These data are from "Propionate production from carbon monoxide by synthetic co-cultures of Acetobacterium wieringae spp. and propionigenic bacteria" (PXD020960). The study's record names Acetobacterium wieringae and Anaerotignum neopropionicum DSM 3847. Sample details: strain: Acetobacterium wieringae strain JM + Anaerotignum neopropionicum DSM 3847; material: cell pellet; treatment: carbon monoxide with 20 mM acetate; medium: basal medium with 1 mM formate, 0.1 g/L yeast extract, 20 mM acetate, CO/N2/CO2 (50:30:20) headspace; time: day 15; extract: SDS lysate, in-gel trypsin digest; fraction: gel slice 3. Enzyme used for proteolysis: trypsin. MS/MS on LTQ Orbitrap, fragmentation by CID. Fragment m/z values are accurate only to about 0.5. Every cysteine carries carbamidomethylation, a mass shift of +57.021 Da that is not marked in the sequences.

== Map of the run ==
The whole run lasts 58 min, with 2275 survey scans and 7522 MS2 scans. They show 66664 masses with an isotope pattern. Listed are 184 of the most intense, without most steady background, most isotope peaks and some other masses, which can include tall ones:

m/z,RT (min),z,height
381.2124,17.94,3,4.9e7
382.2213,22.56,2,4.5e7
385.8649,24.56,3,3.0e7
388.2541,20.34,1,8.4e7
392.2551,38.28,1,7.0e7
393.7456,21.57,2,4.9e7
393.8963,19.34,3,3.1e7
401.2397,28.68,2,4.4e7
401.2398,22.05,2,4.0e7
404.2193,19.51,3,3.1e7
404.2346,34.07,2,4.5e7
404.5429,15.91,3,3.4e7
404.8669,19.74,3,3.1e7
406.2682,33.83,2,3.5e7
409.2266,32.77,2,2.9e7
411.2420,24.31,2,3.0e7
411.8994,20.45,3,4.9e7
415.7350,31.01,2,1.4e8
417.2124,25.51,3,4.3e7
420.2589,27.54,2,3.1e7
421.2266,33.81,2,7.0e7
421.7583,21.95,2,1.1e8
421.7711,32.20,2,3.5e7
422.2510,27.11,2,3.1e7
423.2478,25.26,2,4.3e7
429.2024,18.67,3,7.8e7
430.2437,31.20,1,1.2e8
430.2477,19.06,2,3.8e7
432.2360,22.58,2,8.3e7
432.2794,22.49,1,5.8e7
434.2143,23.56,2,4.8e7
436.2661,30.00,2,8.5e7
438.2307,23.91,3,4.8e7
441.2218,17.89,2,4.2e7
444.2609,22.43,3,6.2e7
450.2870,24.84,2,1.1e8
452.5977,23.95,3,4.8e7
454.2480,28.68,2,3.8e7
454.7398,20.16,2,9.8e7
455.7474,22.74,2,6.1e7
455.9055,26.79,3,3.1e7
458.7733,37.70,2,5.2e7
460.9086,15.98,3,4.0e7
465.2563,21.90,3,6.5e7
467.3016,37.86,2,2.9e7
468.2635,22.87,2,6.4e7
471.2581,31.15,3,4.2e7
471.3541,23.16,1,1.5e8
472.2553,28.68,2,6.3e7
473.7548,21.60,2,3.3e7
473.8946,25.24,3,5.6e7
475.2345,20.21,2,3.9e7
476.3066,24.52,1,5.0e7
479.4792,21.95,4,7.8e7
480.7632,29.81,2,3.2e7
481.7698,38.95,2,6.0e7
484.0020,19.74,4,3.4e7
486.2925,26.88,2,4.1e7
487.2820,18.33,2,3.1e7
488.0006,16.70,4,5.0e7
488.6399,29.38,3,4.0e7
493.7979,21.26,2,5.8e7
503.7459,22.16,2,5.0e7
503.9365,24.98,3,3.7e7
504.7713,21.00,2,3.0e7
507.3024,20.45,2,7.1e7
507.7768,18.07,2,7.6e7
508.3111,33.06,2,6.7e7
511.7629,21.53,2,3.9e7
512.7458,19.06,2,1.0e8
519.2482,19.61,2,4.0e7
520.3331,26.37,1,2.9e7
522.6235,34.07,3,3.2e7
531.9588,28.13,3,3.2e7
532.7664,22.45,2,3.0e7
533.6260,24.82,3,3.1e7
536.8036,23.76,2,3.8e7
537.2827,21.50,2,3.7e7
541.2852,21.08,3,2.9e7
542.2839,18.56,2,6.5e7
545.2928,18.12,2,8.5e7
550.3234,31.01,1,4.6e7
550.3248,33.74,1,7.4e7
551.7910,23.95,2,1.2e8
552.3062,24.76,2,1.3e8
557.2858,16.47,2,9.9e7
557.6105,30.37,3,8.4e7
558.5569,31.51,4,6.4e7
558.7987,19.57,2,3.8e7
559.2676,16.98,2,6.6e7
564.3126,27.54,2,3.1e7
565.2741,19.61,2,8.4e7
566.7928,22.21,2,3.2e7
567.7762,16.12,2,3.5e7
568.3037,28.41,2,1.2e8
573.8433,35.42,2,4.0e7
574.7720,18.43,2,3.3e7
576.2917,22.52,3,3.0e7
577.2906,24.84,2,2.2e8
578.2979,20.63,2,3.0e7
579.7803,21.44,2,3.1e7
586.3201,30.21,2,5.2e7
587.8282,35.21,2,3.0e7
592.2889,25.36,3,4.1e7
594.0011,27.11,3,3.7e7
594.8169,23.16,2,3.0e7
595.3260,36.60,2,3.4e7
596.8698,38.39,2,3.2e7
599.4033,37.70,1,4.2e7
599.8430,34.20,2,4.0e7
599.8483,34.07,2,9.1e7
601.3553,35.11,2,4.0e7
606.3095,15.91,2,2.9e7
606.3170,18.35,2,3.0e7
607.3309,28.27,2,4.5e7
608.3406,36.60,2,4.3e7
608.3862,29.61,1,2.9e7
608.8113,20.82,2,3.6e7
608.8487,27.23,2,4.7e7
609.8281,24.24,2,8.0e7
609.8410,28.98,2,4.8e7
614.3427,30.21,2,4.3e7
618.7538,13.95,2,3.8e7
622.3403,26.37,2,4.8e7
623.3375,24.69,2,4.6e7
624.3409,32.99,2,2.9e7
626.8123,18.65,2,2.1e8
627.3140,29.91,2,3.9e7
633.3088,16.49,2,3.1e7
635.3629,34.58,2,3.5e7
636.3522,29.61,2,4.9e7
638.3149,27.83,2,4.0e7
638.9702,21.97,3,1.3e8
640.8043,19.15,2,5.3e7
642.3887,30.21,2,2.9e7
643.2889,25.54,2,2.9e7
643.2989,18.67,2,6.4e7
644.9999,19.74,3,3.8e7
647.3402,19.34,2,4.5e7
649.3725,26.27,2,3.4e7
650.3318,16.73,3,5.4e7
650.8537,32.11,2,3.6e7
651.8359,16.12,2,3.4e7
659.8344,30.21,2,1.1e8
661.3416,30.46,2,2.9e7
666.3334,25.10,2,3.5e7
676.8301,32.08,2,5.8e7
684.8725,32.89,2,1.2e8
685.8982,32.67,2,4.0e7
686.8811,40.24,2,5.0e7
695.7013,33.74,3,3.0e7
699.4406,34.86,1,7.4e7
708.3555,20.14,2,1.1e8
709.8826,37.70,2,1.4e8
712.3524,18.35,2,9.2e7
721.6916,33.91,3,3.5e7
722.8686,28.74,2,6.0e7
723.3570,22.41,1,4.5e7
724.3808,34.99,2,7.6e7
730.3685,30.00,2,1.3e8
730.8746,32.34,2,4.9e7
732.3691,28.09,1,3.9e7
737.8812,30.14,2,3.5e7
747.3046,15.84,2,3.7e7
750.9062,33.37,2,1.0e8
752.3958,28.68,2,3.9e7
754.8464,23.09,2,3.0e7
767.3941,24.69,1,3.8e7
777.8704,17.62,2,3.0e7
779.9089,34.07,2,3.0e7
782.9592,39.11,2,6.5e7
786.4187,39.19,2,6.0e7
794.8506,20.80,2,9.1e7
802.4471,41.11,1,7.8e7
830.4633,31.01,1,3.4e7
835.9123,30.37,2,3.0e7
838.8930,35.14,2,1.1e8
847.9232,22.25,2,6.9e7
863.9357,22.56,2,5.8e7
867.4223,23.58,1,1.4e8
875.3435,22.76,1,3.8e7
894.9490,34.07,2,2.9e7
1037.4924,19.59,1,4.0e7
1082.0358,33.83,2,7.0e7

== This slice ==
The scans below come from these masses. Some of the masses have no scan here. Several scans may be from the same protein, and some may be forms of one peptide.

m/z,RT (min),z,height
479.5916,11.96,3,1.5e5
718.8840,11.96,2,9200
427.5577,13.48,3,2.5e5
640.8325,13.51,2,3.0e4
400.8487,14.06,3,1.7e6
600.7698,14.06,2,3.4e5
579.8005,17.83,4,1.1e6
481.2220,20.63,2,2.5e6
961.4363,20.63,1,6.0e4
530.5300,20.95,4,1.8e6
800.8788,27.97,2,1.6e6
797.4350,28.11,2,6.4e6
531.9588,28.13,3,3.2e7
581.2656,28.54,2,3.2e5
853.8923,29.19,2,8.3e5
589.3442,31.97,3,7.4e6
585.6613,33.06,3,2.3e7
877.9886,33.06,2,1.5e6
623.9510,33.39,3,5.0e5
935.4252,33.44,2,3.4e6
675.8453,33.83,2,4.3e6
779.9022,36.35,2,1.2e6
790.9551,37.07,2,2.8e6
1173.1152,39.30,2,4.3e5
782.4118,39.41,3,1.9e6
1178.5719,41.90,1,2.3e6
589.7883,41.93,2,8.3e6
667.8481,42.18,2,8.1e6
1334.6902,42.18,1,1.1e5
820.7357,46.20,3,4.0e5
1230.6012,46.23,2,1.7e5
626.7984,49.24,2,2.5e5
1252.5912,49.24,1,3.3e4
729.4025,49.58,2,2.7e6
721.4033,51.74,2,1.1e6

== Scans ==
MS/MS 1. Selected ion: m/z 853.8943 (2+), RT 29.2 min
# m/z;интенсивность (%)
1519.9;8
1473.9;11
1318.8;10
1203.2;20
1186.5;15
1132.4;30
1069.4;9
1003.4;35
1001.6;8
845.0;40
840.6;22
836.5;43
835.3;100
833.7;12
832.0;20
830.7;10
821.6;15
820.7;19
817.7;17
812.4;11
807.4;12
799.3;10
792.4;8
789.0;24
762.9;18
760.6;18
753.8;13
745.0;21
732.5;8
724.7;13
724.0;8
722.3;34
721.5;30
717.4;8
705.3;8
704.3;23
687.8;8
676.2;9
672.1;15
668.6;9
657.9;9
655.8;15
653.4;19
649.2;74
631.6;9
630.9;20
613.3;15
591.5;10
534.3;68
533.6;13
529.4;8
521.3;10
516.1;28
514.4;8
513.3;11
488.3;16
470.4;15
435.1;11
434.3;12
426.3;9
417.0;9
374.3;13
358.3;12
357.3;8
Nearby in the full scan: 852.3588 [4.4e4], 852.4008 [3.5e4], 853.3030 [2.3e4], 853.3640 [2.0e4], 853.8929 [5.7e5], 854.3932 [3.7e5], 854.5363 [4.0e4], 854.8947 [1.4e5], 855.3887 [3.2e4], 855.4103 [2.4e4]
Interpretation: SISDTAEYGDYITGSK
Confidence in the match: medium, 80%
Next best: something else [very low, 20%]
Source protein: Ketol-acid reductoisomerase (NADP(+)) (ilvC, A0A1F2PJ06, Acetobacterium wieringae), if the peptide is right
Assigned peaks: 845.0 = p-H2O++ | 1003.4 = y9+ | 1132.4 = y10+ | 704.3 = b7+ | 1186.5 = y11-NH3+ | 753.8 = y14++ | 676.2 = a7+ | 705.3 = b7+ isotope

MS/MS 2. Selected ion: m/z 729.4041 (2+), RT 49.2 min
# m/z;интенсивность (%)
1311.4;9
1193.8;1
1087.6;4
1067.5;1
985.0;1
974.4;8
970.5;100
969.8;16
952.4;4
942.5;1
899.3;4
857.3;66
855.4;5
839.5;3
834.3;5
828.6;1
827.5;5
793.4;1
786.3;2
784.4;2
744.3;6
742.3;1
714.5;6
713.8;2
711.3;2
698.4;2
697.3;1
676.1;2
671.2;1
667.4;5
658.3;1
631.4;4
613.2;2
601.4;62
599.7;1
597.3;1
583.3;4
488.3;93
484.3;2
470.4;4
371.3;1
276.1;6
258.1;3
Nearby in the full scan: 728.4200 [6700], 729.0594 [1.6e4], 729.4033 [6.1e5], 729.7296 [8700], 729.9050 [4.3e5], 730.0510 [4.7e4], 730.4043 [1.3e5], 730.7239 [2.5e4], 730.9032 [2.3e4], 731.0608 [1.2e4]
Interpretation: AADIIM(ox)ILLPDEK
Confidence in the match: high, 99%
Source protein: Ketol-acid reductoisomerase (NADP(+)) (ilvC, A0A1F2PJ06, Acetobacterium wieringae)
Assigned peaks: 970.5 = b9+ | 488.3 = y4+ | 857.3 = b8+ | 601.4 = y5+ | 1311.4 = b12+ | 974.4 = y8+ | 714.5 = y6+ | 744.3 = b7+ | 276.1 = y2+ | 827.5 = y7+ | 470.4 = y4-H2O+ | 631.4 = b6+ | 583.3 = y5-H2O+ | 1087.6 = y9+ | 952.4 = b9-H2O+ | 839.5 = b8-H2O+ | 484.3 = b5+ | 613.2 = b6-H2O+ | 828.6 = y7+ isotope

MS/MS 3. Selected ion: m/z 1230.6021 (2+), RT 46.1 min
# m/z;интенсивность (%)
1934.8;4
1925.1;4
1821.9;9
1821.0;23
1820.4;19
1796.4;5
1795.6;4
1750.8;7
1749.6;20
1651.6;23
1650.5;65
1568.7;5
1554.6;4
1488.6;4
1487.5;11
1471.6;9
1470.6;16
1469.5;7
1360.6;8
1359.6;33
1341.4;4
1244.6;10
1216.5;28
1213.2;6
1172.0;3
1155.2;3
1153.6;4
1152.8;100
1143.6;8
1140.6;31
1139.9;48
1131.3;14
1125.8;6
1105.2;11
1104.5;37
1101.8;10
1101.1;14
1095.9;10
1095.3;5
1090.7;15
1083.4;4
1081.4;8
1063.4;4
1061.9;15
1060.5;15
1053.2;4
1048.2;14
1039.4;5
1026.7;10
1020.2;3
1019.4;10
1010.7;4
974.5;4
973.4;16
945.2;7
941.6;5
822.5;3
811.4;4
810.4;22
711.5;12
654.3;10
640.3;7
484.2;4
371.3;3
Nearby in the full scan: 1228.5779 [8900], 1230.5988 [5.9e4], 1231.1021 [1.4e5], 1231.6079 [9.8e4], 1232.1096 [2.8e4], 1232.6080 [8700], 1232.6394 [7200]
Interpretation: GVPCLIAVYQDPSGNTHDLGLAY
Confidence in the match: high, 99%
Source protein: Ketol-acid reductoisomerase (NADP(+)) (ilvC, A0A1F2PJ06, Acetobacterium wieringae)
Assigned peaks: 1152.8 = y21++ | 1650.5 = y15+ | 1139.9 = b22++ | 1104.5 = b21++ or y20++ | 1359.6 = y13+ | 1216.5 = b11+ | 1821.0 = y17+ | 1651.6 = y15+ isotope | 810.4 = b8+ | 1749.6 = y16+ | 973.4 = b9+ | 1470.6 = y14-NH3+ | 1060.5 = y10+ | 1048.2 = b20++ | 711.5 = b7+ | 1487.5 = y14+ | 1244.6 = y12+ | 1019.4 = b19++ | 1471.6 = y14-NH3+ isotope | 1821.9 = y17+ isotope | 1143.6 = y21-H2O++ | 1360.6 = y13+ isotope | 1469.5 = y14-H2O+ | 1750.8 = y16+ isotope | 640.3 = b6+ | 945.2 = a9+ | 1488.6 = y14+ isotope | 1554.6 = b15-NH3+ | 1083.4 = b10-H2O+ | 811.4 = b8+ isotope | 1341.4 = y13-H2O+ | 974.5 = b9+ isotope

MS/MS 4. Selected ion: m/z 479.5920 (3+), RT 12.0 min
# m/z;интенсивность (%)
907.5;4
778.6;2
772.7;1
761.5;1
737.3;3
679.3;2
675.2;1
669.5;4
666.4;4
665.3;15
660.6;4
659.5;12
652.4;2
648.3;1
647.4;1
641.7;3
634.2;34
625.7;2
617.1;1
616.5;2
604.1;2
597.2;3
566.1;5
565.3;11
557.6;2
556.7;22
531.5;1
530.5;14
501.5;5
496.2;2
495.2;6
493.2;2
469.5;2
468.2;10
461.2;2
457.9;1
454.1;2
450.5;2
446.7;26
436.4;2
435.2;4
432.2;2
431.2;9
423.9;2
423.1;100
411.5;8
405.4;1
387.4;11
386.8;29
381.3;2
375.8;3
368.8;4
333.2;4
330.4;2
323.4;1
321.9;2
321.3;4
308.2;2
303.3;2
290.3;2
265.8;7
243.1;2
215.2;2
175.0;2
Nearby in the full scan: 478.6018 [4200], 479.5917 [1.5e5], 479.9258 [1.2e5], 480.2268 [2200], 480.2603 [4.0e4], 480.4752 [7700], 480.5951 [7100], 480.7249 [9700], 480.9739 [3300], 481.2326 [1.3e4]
Interpretation: VAHQNDLEVQKR
Confidence in the match: high, 99%
Source protein: HPr kinase/phosphorylase (hprK, A0A5D0WPD7, Acetobacterium wieringae)
Assigned peaks: 423.1 = y10+++ | 634.2 = y10++ | 386.8 = y6++ | 446.7 = y11+++ | 556.7 = y9-H2O++ or y9-NH3++ | 665.3 = b6+ | 530.5 = y4+ | 659.5 = y5+ | 565.3 = y9++ | 431.2 = y3+ | 265.8 = y4++ | 501.5 = y8++ | 333.2 = b6++ | 669.5 = y11++ | 660.6 = y5+ isotope | 907.5 = b8+ | 666.4 = b6+ isotope | 290.3 = b3-H2O+ | 330.4 = y5++ | 308.2 = b3+ | 432.2 = y3+ isotope | 531.5 = y4+ isotope

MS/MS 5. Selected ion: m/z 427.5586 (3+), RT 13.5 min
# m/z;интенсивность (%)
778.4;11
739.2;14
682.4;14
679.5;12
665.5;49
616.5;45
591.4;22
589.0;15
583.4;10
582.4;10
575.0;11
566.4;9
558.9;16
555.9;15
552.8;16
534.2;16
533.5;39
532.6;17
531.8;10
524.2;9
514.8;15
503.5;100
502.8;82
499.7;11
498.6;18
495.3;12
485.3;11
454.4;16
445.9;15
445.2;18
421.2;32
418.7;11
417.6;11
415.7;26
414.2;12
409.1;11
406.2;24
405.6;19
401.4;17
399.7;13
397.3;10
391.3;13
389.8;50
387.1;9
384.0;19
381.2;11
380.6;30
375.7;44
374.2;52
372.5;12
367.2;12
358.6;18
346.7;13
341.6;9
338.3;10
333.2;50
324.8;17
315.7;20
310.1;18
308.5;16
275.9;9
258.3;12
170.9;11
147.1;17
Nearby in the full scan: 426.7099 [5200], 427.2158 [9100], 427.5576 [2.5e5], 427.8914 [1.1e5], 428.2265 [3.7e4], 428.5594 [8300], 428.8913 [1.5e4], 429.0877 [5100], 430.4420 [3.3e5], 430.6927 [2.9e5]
Compared with scan 4, this peptide measures about 156.10 Da lighter. Shared peaks include that scan's b6+ and b6++. Shifted by that mass, divided by the ion's charge: scan 4's y4+ to 374.2 (y3+ here), y5+ to 503.5 (y4+ here), y10++ to 555.9 (y9++ here), y11++ to 591.4 (y10++ here).
Interpretation: VAHQNDLEVQK
Confidence in the match: high, 99%
Source protein: HPr kinase/phosphorylase (hprK, A0A5D0WPD7, Acetobacterium wieringae)
Assigned peaks: 503.5 = y4+ | 374.2 = y3+ | 389.8 = b7++ | 333.2 = b6++ | 665.5 = b6+ | 616.5 = y5+ | 591.4 = y10++ | 147.1 = y1+ | 454.4 = b8++ | 555.9 = y9++ | 778.4 = b7+ | 275.9 = b5++

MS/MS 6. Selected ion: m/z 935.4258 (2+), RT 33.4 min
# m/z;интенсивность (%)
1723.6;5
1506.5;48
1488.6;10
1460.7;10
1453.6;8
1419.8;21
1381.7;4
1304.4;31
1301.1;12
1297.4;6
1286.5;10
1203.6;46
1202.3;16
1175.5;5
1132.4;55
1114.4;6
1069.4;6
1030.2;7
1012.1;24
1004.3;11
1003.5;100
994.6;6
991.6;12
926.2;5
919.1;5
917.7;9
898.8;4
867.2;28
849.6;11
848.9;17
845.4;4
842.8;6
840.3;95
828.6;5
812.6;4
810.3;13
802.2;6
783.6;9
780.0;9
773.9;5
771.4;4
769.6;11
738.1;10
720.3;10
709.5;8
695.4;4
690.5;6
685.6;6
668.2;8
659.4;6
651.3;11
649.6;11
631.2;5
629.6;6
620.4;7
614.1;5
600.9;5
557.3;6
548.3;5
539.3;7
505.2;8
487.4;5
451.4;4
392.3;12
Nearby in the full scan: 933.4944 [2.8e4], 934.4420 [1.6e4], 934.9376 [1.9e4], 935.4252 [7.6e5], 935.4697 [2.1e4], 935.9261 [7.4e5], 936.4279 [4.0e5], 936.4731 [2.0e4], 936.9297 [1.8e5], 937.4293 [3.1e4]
Interpretation: YSISDTAEYGDYITGSK
Confidence in the match: high, 99%
Source protein: Ketol-acid reductoisomerase (NADP(+)) (ilvC, A0A1F2PJ06, Acetobacterium wieringae)
Assigned peaks: 1003.5 = y9+ | 840.3 = y8+ | 1132.4 = y10+ | 1506.5 = y14+ | 1203.6 = y11+ | 1304.4 = y12+ | 867.2 = b8+ | 1419.8 = y13+ | 1202.3 = b11+ | 810.3 = y15++ | 392.3 = y4+ | 651.3 = y6-NH3+ | 1286.5 = y12-H2O+ | 720.3 = b7-H2O+ | 1488.6 = y14-H2O+ | 1460.7 = b13-H2O+ | 738.1 = b7+ | 783.6 = y7+ | 668.2 = y6+ | 505.2 = y5+ | 1030.2 = b9+ | 1069.4 = b10-H2O+ | 1114.4 = y10-H2O+ | 1723.6 = b16+ | 548.3 = b5-H2O+ | 926.2 = p-H2O++ | 451.4 = b4+

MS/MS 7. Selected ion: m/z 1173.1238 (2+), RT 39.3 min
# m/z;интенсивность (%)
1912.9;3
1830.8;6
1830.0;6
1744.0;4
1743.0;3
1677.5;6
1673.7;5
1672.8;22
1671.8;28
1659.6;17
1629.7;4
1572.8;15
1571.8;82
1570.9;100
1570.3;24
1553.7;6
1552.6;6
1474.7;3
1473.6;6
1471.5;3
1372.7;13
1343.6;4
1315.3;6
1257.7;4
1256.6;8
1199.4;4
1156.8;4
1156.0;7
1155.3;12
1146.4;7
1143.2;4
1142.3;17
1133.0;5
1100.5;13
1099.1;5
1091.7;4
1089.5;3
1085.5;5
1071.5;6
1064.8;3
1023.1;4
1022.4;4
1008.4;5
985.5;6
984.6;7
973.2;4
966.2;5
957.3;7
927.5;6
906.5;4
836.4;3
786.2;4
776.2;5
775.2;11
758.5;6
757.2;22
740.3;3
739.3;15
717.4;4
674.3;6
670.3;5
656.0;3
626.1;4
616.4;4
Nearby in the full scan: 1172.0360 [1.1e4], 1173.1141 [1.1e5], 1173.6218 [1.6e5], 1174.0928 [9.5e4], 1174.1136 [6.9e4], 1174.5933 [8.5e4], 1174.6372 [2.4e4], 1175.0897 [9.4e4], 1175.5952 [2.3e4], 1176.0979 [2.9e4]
Interpretation: VAMITSATPGCGGGTGPITTALLAK
Confidence in the match: high, 99%
Source protein: Bifunctional protein FolD (folD, A0A1F2PEK7, Acetobacterium wieringae)
Assigned peaks: 1570.9 = y17+ | 1571.8 = y17+ isotope | 1671.8 = y18+ | 757.2 = b8-H2O+ | 1672.8 = y18+ isotope | 1142.3 = y12+ | 775.2 = b8+ | 1256.6 = y14+ | 984.6 = y10+ | 1146.4 = b12+ | 1830.0 = y20+ | 1473.6 = y16+ | 1071.5 = b11-H2O+ | 927.5 = y9+ | 674.3 = b7+ | 1085.5 = y11+ | 776.2 = b8+ isotope | 717.4 = y7+ | 1744.0 = y19+ isotope | 1257.7 = y14+ isotope | 1143.2 = y12+ isotope | 1343.6 = b15-H2O+ | 616.4 = y6+ | 1743.0 = y19+ | 1912.9 = y21-H2O+ | 1474.7 = y16+ isotope | 836.4 = y18++ | 1089.5 = b11+

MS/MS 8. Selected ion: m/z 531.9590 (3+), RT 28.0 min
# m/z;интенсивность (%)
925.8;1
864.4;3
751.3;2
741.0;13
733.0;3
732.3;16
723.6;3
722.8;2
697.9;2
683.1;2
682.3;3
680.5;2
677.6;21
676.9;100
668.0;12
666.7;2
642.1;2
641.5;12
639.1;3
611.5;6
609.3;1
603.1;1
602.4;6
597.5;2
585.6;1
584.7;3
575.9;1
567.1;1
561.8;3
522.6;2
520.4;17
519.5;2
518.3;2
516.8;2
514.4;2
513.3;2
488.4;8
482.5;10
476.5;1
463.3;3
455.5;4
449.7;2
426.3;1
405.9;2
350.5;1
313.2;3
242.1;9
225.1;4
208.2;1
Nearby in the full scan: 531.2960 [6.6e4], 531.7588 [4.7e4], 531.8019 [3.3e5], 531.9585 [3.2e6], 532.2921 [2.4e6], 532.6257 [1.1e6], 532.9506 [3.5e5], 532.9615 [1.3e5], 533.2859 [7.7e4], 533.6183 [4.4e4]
Interpretation: LQAINEDKNIHSVL
Confidence in the match: high, 99%
Source protein: Bifunctional protein FolD (folD, A0A1F2PEK7, Acetobacterium wieringae)
Assigned peaks: 676.9 = y12++ | 741.0 = y13++ | 668.0 = y12-H2O++ | 641.5 = y11++ | 242.1 = b2+ | 488.4 = b13+++ or y13-H2O+++ | 225.1 = b2-NH3+ | 463.3 = y8++ | 639.1 = b11++ | 584.7 = y10++ | 313.2 = b3+

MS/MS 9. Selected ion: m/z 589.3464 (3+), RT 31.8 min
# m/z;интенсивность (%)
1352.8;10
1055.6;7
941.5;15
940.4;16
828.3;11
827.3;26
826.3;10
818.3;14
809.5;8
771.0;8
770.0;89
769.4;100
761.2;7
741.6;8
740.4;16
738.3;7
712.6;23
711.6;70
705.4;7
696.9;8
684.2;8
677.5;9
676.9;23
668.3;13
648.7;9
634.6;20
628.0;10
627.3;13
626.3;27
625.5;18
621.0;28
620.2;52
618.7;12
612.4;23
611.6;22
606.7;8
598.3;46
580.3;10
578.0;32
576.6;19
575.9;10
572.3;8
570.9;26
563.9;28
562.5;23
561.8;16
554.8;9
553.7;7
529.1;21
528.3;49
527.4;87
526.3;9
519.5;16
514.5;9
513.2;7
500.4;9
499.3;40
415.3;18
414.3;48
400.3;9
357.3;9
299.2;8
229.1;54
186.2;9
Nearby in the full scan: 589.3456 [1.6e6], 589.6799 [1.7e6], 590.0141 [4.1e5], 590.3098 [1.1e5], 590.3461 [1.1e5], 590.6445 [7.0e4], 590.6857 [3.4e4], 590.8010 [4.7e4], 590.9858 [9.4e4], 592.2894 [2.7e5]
Interpretation: GKDVVVINNSNVLGKPL
Confidence in the match: high, 99%
Source protein: Bifunctional protein FolD (folD, A0A1F2PEK7, Acetobacterium wieringae)
Assigned peaks: 769.4 = b15++ | 527.4 = y5+ | 711.6 = b7+ | 229.1 = y2+ | 620.2 = b12++ | 414.3 = y4+ | 598.3 = b6+ | 499.3 = b5+ | 626.3 = y6+ | 570.9 = b11++ | 676.9 = b13++ | 712.6 = b7+ isotope | 611.6 = b12-H2O++ | 634.6 = y12++ | 625.5 = y12-H2O++ | 415.3 = y4+ isotope | 740.4 = y7+ | 561.8 = b11-H2O++ | 818.3 = b16++ | 627.3 = y6+ isotope | 575.9 = y11-H2O++ | 1352.8 = b13+ | 580.3 = b6-H2O+ | 500.4 = b5+ isotope | 186.2 = b2+ | 400.3 = b4+ | 357.3 = y3+ | 684.2 = y13++ | 741.6 = y7+ isotope | 705.4 = b14++ | 1055.6 = y10+

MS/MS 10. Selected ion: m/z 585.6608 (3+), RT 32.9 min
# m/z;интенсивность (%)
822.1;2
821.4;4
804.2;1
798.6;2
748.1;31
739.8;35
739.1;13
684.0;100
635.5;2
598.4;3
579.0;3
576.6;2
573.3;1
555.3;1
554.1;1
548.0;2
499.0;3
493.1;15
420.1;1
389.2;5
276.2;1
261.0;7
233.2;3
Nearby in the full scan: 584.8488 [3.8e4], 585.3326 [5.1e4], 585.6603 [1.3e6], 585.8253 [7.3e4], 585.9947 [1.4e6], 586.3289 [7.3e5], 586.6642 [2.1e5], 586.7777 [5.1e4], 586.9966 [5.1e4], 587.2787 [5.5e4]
Interpretation: IFQPLPDQIDAEKIK
Confidence in the match: fairly high, 90%
Source protein: Bifunctional protein FolD (folD, A0A1F2PEK7, Acetobacterium wieringae)
Assigned peaks: 684.0 = y12++ | 748.1 = y13++ | 493.1 = y13-H2O+++ | 739.1 = y13-H2O++ | 261.0 = b2+ | 389.2 = b3+ | 821.4 = y14++ | 233.2 = a2+ | 499.0 = y13+++ | 579.0 = y10++ | 798.6 = y7-H2O+

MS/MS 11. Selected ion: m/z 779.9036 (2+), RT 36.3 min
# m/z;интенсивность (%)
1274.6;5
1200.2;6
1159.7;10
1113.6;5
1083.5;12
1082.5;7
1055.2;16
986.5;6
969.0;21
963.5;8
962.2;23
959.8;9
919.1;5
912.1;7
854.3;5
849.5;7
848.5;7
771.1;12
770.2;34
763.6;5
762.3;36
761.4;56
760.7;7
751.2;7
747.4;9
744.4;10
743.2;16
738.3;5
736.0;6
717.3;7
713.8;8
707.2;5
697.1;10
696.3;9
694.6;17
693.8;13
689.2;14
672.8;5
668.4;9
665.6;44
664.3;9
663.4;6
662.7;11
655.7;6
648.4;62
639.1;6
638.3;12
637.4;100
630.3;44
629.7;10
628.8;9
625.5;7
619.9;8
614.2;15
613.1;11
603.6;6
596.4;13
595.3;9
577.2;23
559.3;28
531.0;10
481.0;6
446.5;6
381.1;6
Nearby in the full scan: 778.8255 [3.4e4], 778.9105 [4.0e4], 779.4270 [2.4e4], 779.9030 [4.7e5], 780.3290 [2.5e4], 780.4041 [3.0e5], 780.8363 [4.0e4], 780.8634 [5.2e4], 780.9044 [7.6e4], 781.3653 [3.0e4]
Interpretation: no reliable match

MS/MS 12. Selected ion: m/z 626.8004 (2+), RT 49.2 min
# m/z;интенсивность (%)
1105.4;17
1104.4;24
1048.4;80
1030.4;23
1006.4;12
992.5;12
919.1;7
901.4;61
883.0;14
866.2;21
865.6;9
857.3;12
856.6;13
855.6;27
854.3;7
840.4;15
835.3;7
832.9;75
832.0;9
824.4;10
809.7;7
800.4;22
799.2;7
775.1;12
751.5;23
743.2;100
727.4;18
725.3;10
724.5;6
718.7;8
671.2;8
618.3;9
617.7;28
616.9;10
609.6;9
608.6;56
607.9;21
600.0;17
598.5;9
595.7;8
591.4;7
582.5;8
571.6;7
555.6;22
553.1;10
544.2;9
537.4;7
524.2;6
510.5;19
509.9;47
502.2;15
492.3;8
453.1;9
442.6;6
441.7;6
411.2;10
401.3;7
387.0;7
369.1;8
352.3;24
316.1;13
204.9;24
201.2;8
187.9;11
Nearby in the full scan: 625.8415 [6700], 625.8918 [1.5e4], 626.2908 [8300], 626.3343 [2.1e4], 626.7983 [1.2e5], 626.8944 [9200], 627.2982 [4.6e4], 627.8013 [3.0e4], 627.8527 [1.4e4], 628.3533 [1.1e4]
Interpretation: DISADQIGTFW
Confidence in the match: high, 99%
Source protein: Triosephosphate isomerase (tpiA_2, A0A1F2PCW8, Acetobacterium wieringae)
Assigned peaks: 743.2 = b7+ | 1048.4 = b10+ | 901.4 = b9+ | 509.9 = y4+ | 617.7 = p-H2O++ | 352.3 = y2+ | 204.9 = y1+ | 751.5 = y6+ | 1030.4 = b10-H2O+ | 800.4 = b8+ | 866.2 = y7+ | 502.2 = b5+ | 316.1 = b3+ | 1006.4 = y9-H2O+ | 725.3 = b7-H2O+ | 453.1 = y3+ | 201.2 = a2+ | 369.1 = b4-H2O+ | 387.0 = b4+

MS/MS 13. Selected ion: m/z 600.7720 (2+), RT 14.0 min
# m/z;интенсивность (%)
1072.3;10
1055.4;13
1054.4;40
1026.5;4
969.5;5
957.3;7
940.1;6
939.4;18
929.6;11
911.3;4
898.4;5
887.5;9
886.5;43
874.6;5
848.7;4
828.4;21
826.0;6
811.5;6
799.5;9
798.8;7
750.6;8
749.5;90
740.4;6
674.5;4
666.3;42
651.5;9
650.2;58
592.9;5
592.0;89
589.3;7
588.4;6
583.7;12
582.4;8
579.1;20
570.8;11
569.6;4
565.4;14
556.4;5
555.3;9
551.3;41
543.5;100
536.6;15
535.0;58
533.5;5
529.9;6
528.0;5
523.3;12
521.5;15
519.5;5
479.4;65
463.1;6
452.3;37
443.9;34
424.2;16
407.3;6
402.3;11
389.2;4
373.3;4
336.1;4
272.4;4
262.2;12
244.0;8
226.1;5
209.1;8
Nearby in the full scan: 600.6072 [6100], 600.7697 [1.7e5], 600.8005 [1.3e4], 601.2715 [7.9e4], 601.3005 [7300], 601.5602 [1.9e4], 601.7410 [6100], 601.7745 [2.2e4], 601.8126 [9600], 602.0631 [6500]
Interpretation: AGDAHVDCLDK
Confidence in the match: high, 99%
Source protein: Bifunctional protein FolD (folD, A0A1F2PEK7, Acetobacterium wieringae)
Assigned peaks: 749.5 = y6+ | 592.0 = p-H2O++ | 479.4 = y8++ | 650.2 = y5+ | 535.0 = y4+ | 886.5 = y7+ | 666.3 = b7+ | 551.3 = b6+ | 1054.4 = b10+ | 452.3 = b5+ | 443.9 = y7++ | 939.4 = b9+ | 424.2 = a5+ | 536.6 = y9++ | 565.4 = y10++ | 1055.4 = b10+ isotope | 262.2 = y2+ | 523.3 = a6+ | 1072.3 = y9+ | 887.5 = y7+ isotope | 244.0 = b3+ | 750.6 = y6+ isotope | 957.3 = y8+ | 226.1 = b3-H2O+ | 1026.5 = a10+

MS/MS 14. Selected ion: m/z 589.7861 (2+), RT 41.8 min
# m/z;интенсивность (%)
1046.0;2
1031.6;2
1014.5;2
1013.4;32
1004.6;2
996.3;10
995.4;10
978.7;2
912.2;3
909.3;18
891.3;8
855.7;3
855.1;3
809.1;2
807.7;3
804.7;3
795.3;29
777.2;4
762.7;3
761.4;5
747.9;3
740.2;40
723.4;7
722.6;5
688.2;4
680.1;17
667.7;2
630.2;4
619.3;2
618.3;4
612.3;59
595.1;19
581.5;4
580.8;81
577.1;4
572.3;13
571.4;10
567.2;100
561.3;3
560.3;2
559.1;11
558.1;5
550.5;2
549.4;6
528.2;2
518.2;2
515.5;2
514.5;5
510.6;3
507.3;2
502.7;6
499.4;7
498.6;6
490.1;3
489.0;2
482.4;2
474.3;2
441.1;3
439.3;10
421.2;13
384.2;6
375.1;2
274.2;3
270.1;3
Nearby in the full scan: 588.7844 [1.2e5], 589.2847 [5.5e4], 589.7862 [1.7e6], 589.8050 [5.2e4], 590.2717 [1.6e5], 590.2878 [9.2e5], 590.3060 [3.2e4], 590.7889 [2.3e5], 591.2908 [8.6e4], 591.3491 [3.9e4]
Interpretation: GVLNDIQDGTF
Confidence in the match: high, 99%
Source protein: Ketol-acid reductoisomerase (NADP(+)) (ilvC, A0A1F2PJ06, Acetobacterium wieringae)
Assigned peaks: 567.2 = y5+ | 580.8 = p-H2O++ | 612.3 = b6+ | 740.2 = b7+ | 1013.4 = b10+ | 795.3 = y7+ | 595.1 = b6-NH3+ | 909.3 = y8+ | 680.1 = y6+ | 421.2 = y4-H2O+ | 996.3 = b10-NH3+ | 995.4 = b10-H2O+ | 439.3 = y4+ | 891.3 = y8-H2O+ | 723.4 = b7-NH3+ | 499.4 = b5+ | 384.2 = b4+ | 270.1 = b3+ | 1014.5 = b10+ isotope

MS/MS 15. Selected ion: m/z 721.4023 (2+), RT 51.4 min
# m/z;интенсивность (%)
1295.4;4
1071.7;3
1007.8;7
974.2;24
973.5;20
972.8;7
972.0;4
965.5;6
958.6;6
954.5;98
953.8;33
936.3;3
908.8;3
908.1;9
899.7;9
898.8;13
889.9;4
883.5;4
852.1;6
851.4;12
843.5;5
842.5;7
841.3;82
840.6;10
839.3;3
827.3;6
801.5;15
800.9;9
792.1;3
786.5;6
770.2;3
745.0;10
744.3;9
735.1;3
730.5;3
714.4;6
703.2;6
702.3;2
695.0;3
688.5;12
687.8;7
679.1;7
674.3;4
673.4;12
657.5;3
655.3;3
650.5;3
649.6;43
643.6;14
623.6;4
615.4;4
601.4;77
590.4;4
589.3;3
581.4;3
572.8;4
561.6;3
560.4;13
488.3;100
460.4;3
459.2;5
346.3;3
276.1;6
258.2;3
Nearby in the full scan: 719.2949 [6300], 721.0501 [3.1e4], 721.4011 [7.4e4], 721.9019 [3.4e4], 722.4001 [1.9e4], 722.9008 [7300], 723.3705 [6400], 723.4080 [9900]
Relative to scan 2, the neutral mass is about 16.00 Da lighter. Recurring here: that scan's y2+, y4+, y5+, y6+ and y7+. Shifted by that mass: that scan's b6+ to 615.4, b8+ to 841.3, b9+ to 954.5, y8+ to 958.6, y9+ to 1071.7.
Interpretation: AADIIMILLPDEK
Confidence in the match: high, 99%
Source protein: Ketol-acid reductoisomerase (NADP(+)) (ilvC, A0A1F2PJ06, Acetobacterium wieringae)
Assigned peaks: 488.3 = y4+ | 954.5 = b9+ | 841.3 = b8+ | 601.4 = y5+ | 714.4 = y6+ | 827.3 = y7+ | 958.6 = y8+ | 276.1 = y2+ | 615.4 = b6+ | 1071.7 = y9+

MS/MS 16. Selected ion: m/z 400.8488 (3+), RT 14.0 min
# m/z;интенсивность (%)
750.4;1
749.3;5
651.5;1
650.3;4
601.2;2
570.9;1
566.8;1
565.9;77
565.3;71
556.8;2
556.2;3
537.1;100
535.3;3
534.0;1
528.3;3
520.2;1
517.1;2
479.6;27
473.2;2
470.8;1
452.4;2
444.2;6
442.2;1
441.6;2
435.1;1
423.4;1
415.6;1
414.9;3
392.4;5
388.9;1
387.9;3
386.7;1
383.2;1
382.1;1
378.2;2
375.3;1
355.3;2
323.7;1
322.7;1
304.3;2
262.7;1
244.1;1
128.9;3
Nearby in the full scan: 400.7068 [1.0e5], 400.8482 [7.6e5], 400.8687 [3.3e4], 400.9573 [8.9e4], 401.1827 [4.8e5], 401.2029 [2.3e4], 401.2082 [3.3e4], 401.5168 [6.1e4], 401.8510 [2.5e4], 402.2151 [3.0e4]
The same neutral mass as scan 13, at another charge and at about the same time. The peaks in common include scan 13's b5+, y4+, y5+, y6+, y7++, y8++, y9++ and y10++.
Interpretation: AGDAHVDCLDK
Confidence in the match: high, 99%
Source protein: Bifunctional protein FolD (folD, A0A1F2PEK7, Acetobacterium wieringae)
Assigned peaks: 537.1 = y9++ | 565.3 = y10++ | 479.6 = y8++ | 444.2 = y7++ | 749.3 = y6+ | 650.3 = y5+ | 535.3 = y4+ | 452.4 = b5+ | 750.4 = y6+ isotope

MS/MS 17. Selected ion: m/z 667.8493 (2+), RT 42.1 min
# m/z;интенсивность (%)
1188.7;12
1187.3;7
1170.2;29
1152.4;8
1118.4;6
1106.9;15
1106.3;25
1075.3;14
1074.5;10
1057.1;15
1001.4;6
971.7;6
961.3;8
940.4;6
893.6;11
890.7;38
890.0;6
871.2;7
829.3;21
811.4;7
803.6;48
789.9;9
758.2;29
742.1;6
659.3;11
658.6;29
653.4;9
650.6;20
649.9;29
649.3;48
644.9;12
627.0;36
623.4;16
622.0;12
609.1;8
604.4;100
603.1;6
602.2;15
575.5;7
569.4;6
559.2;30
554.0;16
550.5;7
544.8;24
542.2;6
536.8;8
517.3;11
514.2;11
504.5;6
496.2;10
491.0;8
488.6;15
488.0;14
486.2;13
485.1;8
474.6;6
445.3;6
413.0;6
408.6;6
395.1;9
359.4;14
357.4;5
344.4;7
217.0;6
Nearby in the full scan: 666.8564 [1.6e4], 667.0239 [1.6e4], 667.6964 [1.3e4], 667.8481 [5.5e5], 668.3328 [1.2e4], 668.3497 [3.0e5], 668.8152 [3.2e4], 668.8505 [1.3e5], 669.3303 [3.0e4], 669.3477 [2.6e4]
Interpretation: EVSESMLAEVLK
Confidence in the match: high, 99%
Source protein: Bifunctional protein FolD (folD, A0A1F2PEK7, Acetobacterium wieringae)
Assigned peaks: 803.6 = y7+ | 890.7 = y8+ | 559.2 = y5+ | 829.3 = b8-H2O+ | 554.0 = y10++ | 1106.9 = y10+ | 488.6 = y4+ | 359.4 = y3+ | 1188.7 = b11+ | 514.2 = b5-H2O+ | 659.3 = p-H2O++ | 445.3 = b4+ | 504.5 = a5+

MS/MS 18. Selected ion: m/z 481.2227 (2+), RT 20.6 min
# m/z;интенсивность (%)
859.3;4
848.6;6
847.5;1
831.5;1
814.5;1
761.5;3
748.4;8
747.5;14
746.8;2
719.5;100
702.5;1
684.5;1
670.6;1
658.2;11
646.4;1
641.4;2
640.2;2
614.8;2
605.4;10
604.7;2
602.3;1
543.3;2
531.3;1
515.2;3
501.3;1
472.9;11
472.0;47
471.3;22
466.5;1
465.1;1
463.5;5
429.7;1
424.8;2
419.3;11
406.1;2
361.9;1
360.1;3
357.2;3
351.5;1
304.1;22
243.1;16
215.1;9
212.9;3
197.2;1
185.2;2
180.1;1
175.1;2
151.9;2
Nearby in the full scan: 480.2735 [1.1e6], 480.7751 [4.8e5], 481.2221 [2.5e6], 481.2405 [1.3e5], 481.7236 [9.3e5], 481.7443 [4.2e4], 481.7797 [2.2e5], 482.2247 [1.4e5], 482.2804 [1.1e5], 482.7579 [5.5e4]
Interpretation: LENWDER
Confidence in the match: high, 99%
Source protein: HPr kinase/phosphorylase (hprK, A0A5D0WPD7, Acetobacterium wieringae)
Assigned peaks: 719.5 = y5+ | 472.0 = p-H2O++ | 304.1 = y2+ | 243.1 = b2+ | 419.3 = y3+ | 658.2 = b5+ | 605.4 = y4+ | 215.1 = a2+ | 848.6 = y6+ | 357.2 = b3+ | 360.1 = y5++ | 543.3 = b4+ | 641.4 = b5-NH3+

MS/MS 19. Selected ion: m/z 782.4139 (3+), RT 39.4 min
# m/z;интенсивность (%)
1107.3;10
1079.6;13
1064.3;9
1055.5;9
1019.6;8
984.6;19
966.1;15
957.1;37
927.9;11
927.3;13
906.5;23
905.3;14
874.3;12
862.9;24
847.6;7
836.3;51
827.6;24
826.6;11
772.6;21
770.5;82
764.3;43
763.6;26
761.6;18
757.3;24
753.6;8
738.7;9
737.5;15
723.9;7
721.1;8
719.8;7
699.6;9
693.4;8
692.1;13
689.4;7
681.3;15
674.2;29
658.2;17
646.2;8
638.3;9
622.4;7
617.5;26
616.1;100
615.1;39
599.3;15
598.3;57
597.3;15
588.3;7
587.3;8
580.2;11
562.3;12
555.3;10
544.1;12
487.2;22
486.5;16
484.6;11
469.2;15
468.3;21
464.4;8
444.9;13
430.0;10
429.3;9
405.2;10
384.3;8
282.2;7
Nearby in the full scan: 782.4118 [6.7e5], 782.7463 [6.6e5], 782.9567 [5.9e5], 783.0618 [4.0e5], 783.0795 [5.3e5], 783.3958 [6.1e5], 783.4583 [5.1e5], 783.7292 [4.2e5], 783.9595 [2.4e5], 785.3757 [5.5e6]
The same neutral mass as scan 7, at another charge and at about the same time. Recurring here: scan 7's b7+, y6+, y9+, y10+ and y18++.
Interpretation: VAMITSATPGCGGGTGPITTALLAK
Confidence in the match: fairly high, 90%
Source protein: Bifunctional protein FolD (folD, A0A1F2PEK7, Acetobacterium wieringae)
Assigned peaks: 616.1 = y6+ | 598.3 = y6-H2O+ | 836.3 = y18++ | 957.1 = y21-H2O++ | 674.2 = b7+ | 757.3 = b8-H2O+ | 984.6 = y10+ | 966.1 = y21++ | 599.3 = y6-H2O+ isotope | 737.5 = y16++ | 681.3 = b15++ | 927.3 = y9+ | 1055.5 = b23-H2O++ | 464.4 = y9++ | 646.2 = a7+

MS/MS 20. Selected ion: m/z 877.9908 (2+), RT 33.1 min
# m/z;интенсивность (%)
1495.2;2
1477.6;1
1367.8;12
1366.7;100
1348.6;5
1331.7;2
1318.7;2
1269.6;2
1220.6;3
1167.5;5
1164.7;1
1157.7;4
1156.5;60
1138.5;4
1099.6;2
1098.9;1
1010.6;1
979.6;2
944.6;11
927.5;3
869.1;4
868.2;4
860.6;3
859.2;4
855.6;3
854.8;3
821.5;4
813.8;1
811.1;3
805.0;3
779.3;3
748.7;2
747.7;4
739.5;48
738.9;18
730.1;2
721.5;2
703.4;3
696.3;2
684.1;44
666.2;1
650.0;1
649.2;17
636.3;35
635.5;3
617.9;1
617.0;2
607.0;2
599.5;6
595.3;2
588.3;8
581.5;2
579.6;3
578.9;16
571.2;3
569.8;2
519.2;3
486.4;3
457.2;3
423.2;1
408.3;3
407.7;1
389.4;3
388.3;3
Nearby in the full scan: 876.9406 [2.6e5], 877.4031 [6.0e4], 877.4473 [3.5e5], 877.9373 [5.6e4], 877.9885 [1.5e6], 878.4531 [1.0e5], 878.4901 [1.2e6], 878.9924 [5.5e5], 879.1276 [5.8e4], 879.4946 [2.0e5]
The same neutral mass as scan 10, at another charge and at about the same time. The peaks in common include that scan's y10++, y12++ and y14++.
Interpretation: IFQPLPDQIDAEKIK
Confidence in the match: high, 99%
Source protein: Bifunctional protein FolD (folD, A0A1F2PEK7, Acetobacterium wieringae)
Assigned peaks: 1366.7 = y12+ | 1156.5 = y10+ | 684.1 = y12++ | 738.9 = y13-H2O++ | 578.9 = y10++ | 1367.8 = y12+ isotope | 944.6 = y8+ | 588.3 = y5+ | 599.5 = b5+ | 1167.5 = b10+ | 821.5 = y14++ | 869.1 = p-H2O++ | 1157.7 = y10+ isotope | 1138.5 = y10-H2O+ | 703.4 = y6+ | 1220.6 = b11-H2O+ | 635.5 = y11++ | 486.4 = b4+ | 388.3 = y3+ | 927.5 = y8-NH3+ | 696.3 = b6+

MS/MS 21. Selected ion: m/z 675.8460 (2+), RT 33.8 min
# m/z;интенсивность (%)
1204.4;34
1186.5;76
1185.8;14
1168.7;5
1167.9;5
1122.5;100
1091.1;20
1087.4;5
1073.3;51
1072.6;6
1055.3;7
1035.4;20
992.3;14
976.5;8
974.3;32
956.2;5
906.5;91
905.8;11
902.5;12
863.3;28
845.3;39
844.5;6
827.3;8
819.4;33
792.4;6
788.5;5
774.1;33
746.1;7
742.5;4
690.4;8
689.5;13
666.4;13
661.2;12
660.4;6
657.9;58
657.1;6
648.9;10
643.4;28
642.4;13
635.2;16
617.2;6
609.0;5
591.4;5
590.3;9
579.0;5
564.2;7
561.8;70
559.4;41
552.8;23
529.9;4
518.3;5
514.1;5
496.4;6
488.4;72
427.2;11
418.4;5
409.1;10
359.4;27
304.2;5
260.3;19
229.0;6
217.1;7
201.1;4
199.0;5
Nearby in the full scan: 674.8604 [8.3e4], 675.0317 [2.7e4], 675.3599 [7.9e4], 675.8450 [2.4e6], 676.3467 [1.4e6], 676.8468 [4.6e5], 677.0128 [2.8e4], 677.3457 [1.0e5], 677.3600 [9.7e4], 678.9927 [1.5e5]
Relative to scan 17, the neutral mass is about 15.99 Da heavier. Recurring here: that scan's y3+, y4+ and y5+. Shifted by that mass, divided by the ion's charge: scan 17's b11+ to 1204.4, y7+ to 819.4, y8+ to 906.5, y10+ to 1122.5, y10++ to 561.8.
Interpretation: EVSESM(ox)LAEVLK
Confidence in the match: high, 99%
Source protein: Bifunctional protein FolD (folD, A0A1F2PEK7, Acetobacterium wieringae)
Assigned peaks: 1122.5 = y10+ | 906.5 = y8+ | 1186.5 = b11-H2O+ | 488.4 = y4+ | 561.8 = y10++ | 1073.3 = b10-H2O+ | 559.4 = y5+ | 845.3 = b8-H2O+ | 1204.4 = b11+ | 819.4 = y7+ | 974.3 = b9-H2O+ | 863.3 = b8+ | 359.4 = y3+ | 552.8 = y10-H2O++ | 1035.4 = y9+ | 260.3 = y2+ | 992.3 = b9+ | 661.2 = b6-H2O+ | 427.2 = b4-H2O+ | 792.4 = b7+ | 229.0 = b2+ | 518.3 = y9++ | 514.1 = b5-H2O+ | 201.1 = a2+

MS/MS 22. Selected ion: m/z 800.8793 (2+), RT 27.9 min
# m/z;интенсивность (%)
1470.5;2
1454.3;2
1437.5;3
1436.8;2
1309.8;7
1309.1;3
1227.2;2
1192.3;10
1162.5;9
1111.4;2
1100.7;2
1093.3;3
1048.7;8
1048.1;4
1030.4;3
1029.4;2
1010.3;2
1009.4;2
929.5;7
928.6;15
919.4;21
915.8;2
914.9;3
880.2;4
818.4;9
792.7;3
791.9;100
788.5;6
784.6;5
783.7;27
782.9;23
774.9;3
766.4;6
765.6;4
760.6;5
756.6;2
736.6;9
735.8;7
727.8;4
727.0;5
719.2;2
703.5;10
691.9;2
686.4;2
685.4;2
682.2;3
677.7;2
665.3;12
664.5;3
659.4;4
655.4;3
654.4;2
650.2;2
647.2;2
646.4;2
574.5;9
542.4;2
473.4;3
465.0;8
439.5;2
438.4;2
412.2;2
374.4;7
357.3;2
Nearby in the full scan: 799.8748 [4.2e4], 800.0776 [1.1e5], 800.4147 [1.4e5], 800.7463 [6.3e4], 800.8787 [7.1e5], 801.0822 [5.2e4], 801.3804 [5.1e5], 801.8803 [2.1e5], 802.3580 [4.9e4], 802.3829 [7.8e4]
Interpretation: QYFNETDETVNLK
Confidence in the match: high, 99%
Source protein: Triosephosphate isomerase (tpiA_2, A0A1F2PCW8, Acetobacterium wieringae)
Assigned peaks: 791.9 = p-H2O++ | 783.7 = b6+ | 919.4 = y8+ | 665.3 = b5-NH3+ | 703.5 = y6+ | 574.5 = y5+ | 818.4 = y7+ | 1162.5 = y10+ | 1048.7 = y9+ | 374.4 = y3+ | 1309.8 = y11+ | 766.4 = b6-NH3+ | 784.6 = b6+ isotope | 765.6 = b6-H2O+ | 682.2 = b5+ | 664.5 = b5-H2O+ | 473.4 = y4+ | 1010.3 = b8-NH3+ | 686.4 = y6-NH3+ | 654.4 = a5+ | 1436.8 = b12-H2O+

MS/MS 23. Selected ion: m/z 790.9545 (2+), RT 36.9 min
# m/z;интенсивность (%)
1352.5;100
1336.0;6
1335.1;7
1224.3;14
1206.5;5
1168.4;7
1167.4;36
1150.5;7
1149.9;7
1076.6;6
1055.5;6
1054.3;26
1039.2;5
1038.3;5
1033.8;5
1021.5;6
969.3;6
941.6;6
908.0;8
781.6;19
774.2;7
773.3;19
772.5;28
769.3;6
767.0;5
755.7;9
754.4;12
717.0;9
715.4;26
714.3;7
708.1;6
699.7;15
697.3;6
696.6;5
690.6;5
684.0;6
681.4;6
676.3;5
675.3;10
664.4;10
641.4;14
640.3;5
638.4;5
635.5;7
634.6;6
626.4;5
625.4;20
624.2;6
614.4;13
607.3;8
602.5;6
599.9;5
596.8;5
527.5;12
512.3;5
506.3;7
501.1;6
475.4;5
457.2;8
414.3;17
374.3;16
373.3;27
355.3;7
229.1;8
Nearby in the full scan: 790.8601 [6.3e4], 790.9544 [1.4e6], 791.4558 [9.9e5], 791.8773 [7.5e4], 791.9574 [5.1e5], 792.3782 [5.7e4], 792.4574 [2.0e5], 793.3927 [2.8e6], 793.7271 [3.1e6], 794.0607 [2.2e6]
Interpretation: DVVVINNSNVLGKPL
Confidence in the match: high, 99%
Source protein: Bifunctional protein FolD (folD, A0A1F2PEK7, Acetobacterium wieringae)
Assigned peaks: 1352.5 = b13+ | 1167.4 = b11+ | 1054.3 = b10+ | 625.4 = y12-H2O++ | 781.6 = p-H2O++ | 414.3 = y4+ or y8++ | 754.4 = b7+ | 229.1 = y2+ | 1168.4 = b11+ isotope | 941.6 = y9+ | 640.3 = b6+ | 1206.5 = b12-H2O+

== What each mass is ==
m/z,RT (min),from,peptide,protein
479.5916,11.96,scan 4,VAHQNDLEVQKR,hprK
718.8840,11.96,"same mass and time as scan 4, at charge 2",VAHQNDLEVQKR,hprK
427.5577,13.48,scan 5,VAHQNDLEVQK,hprK
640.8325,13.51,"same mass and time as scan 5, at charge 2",VAHQNDLEVQK,hprK
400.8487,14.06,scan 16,AGDAHVDCLDK,folD
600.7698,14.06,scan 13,AGDAHVDCLDK,folD
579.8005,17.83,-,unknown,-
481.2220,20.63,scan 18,LENWDER,hprK
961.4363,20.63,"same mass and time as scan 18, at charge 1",LENWDER,hprK
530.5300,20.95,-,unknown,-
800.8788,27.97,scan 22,QYFNETDETVNLK,Triosephosphate isomerase (A0A1F2PCW8)
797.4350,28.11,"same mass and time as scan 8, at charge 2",LQAINEDKNIHSVL,folD
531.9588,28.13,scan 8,LQAINEDKNIHSVL,folD
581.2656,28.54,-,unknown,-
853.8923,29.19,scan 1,SISDTAEYGDYITGSK (uncertain),"ilvC, if the peptide is right"
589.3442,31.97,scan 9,GKDVVVINNSNVLGKPL,folD
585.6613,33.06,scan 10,IFQPLPDQIDAEKIK,folD
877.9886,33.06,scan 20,IFQPLPDQIDAEKIK,folD
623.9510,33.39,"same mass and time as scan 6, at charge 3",YSISDTAEYGDYITGSK,ilvC
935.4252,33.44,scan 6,YSISDTAEYGDYITGSK,ilvC
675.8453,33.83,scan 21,EVSESM(ox)LAEVLK,folD
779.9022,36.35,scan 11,unknown,-
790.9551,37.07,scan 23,DVVVINNSNVLGKPL,folD
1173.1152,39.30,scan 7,VAMITSATPGCGGGTGPITTALLAK,folD
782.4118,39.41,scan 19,VAMITSATPGCGGGTGPITTALLAK,folD
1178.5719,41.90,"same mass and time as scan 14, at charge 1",GVLNDIQDGTF,ilvC
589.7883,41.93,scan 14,GVLNDIQDGTF,ilvC
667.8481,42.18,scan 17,EVSESMLAEVLK,folD
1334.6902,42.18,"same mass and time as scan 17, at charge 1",EVSESMLAEVLK,folD
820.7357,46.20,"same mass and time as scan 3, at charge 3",GVPCLIAVYQDPSGNTHDLGLAY,ilvC
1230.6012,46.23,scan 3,GVPCLIAVYQDPSGNTHDLGLAY,ilvC
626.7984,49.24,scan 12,DISADQIGTFW,Triosephosphate isomerase (A0A1F2PCW8)
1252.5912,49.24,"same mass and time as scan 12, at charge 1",DISADQIGTFW,Triosephosphate isomerase (A0A1F2PCW8)
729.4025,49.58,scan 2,AADIIM(ox)ILLPDEK,ilvC
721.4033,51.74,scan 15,AADIIMILLPDEK,ilvC

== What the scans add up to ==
- Scans 2, 3, 6, 14 and 15: 4 peptides of Ketol-acid reductoisomerase (NADP(+)) (ilvC, A0A1F2PJ06, Acetobacterium wieringae). These scans cover residues 73-85, 146-168, 249-265 and 277-287 of its 330 residues. Scan 1 may belong here too.
- Scans 4, 5 and 18: 3 peptides of HPr kinase/phosphorylase (hprK, A0A5D0WPD7, Acetobacterium wieringae). These scans cover residues 247-253 and 314-325 of its 339 residues.
- Scans 7, 8, 9, 10, 13, 16, 17, 19, 20, 21 and 23: 7 peptides of Bifunctional protein FolD (folD, A0A1F2PEK7, Acetobacterium wieringae). These scans cover residues 10-21, 82-110, 159-175 and 253-288 of its 301 residues.
- Scans 12 and 22: 2 peptides of Triosephosphate isomerase (tpiA_2, A0A1F2PCW8, Acetobacterium wieringae). These scans cover residues 102-114 and 155-165 of its 257 residues.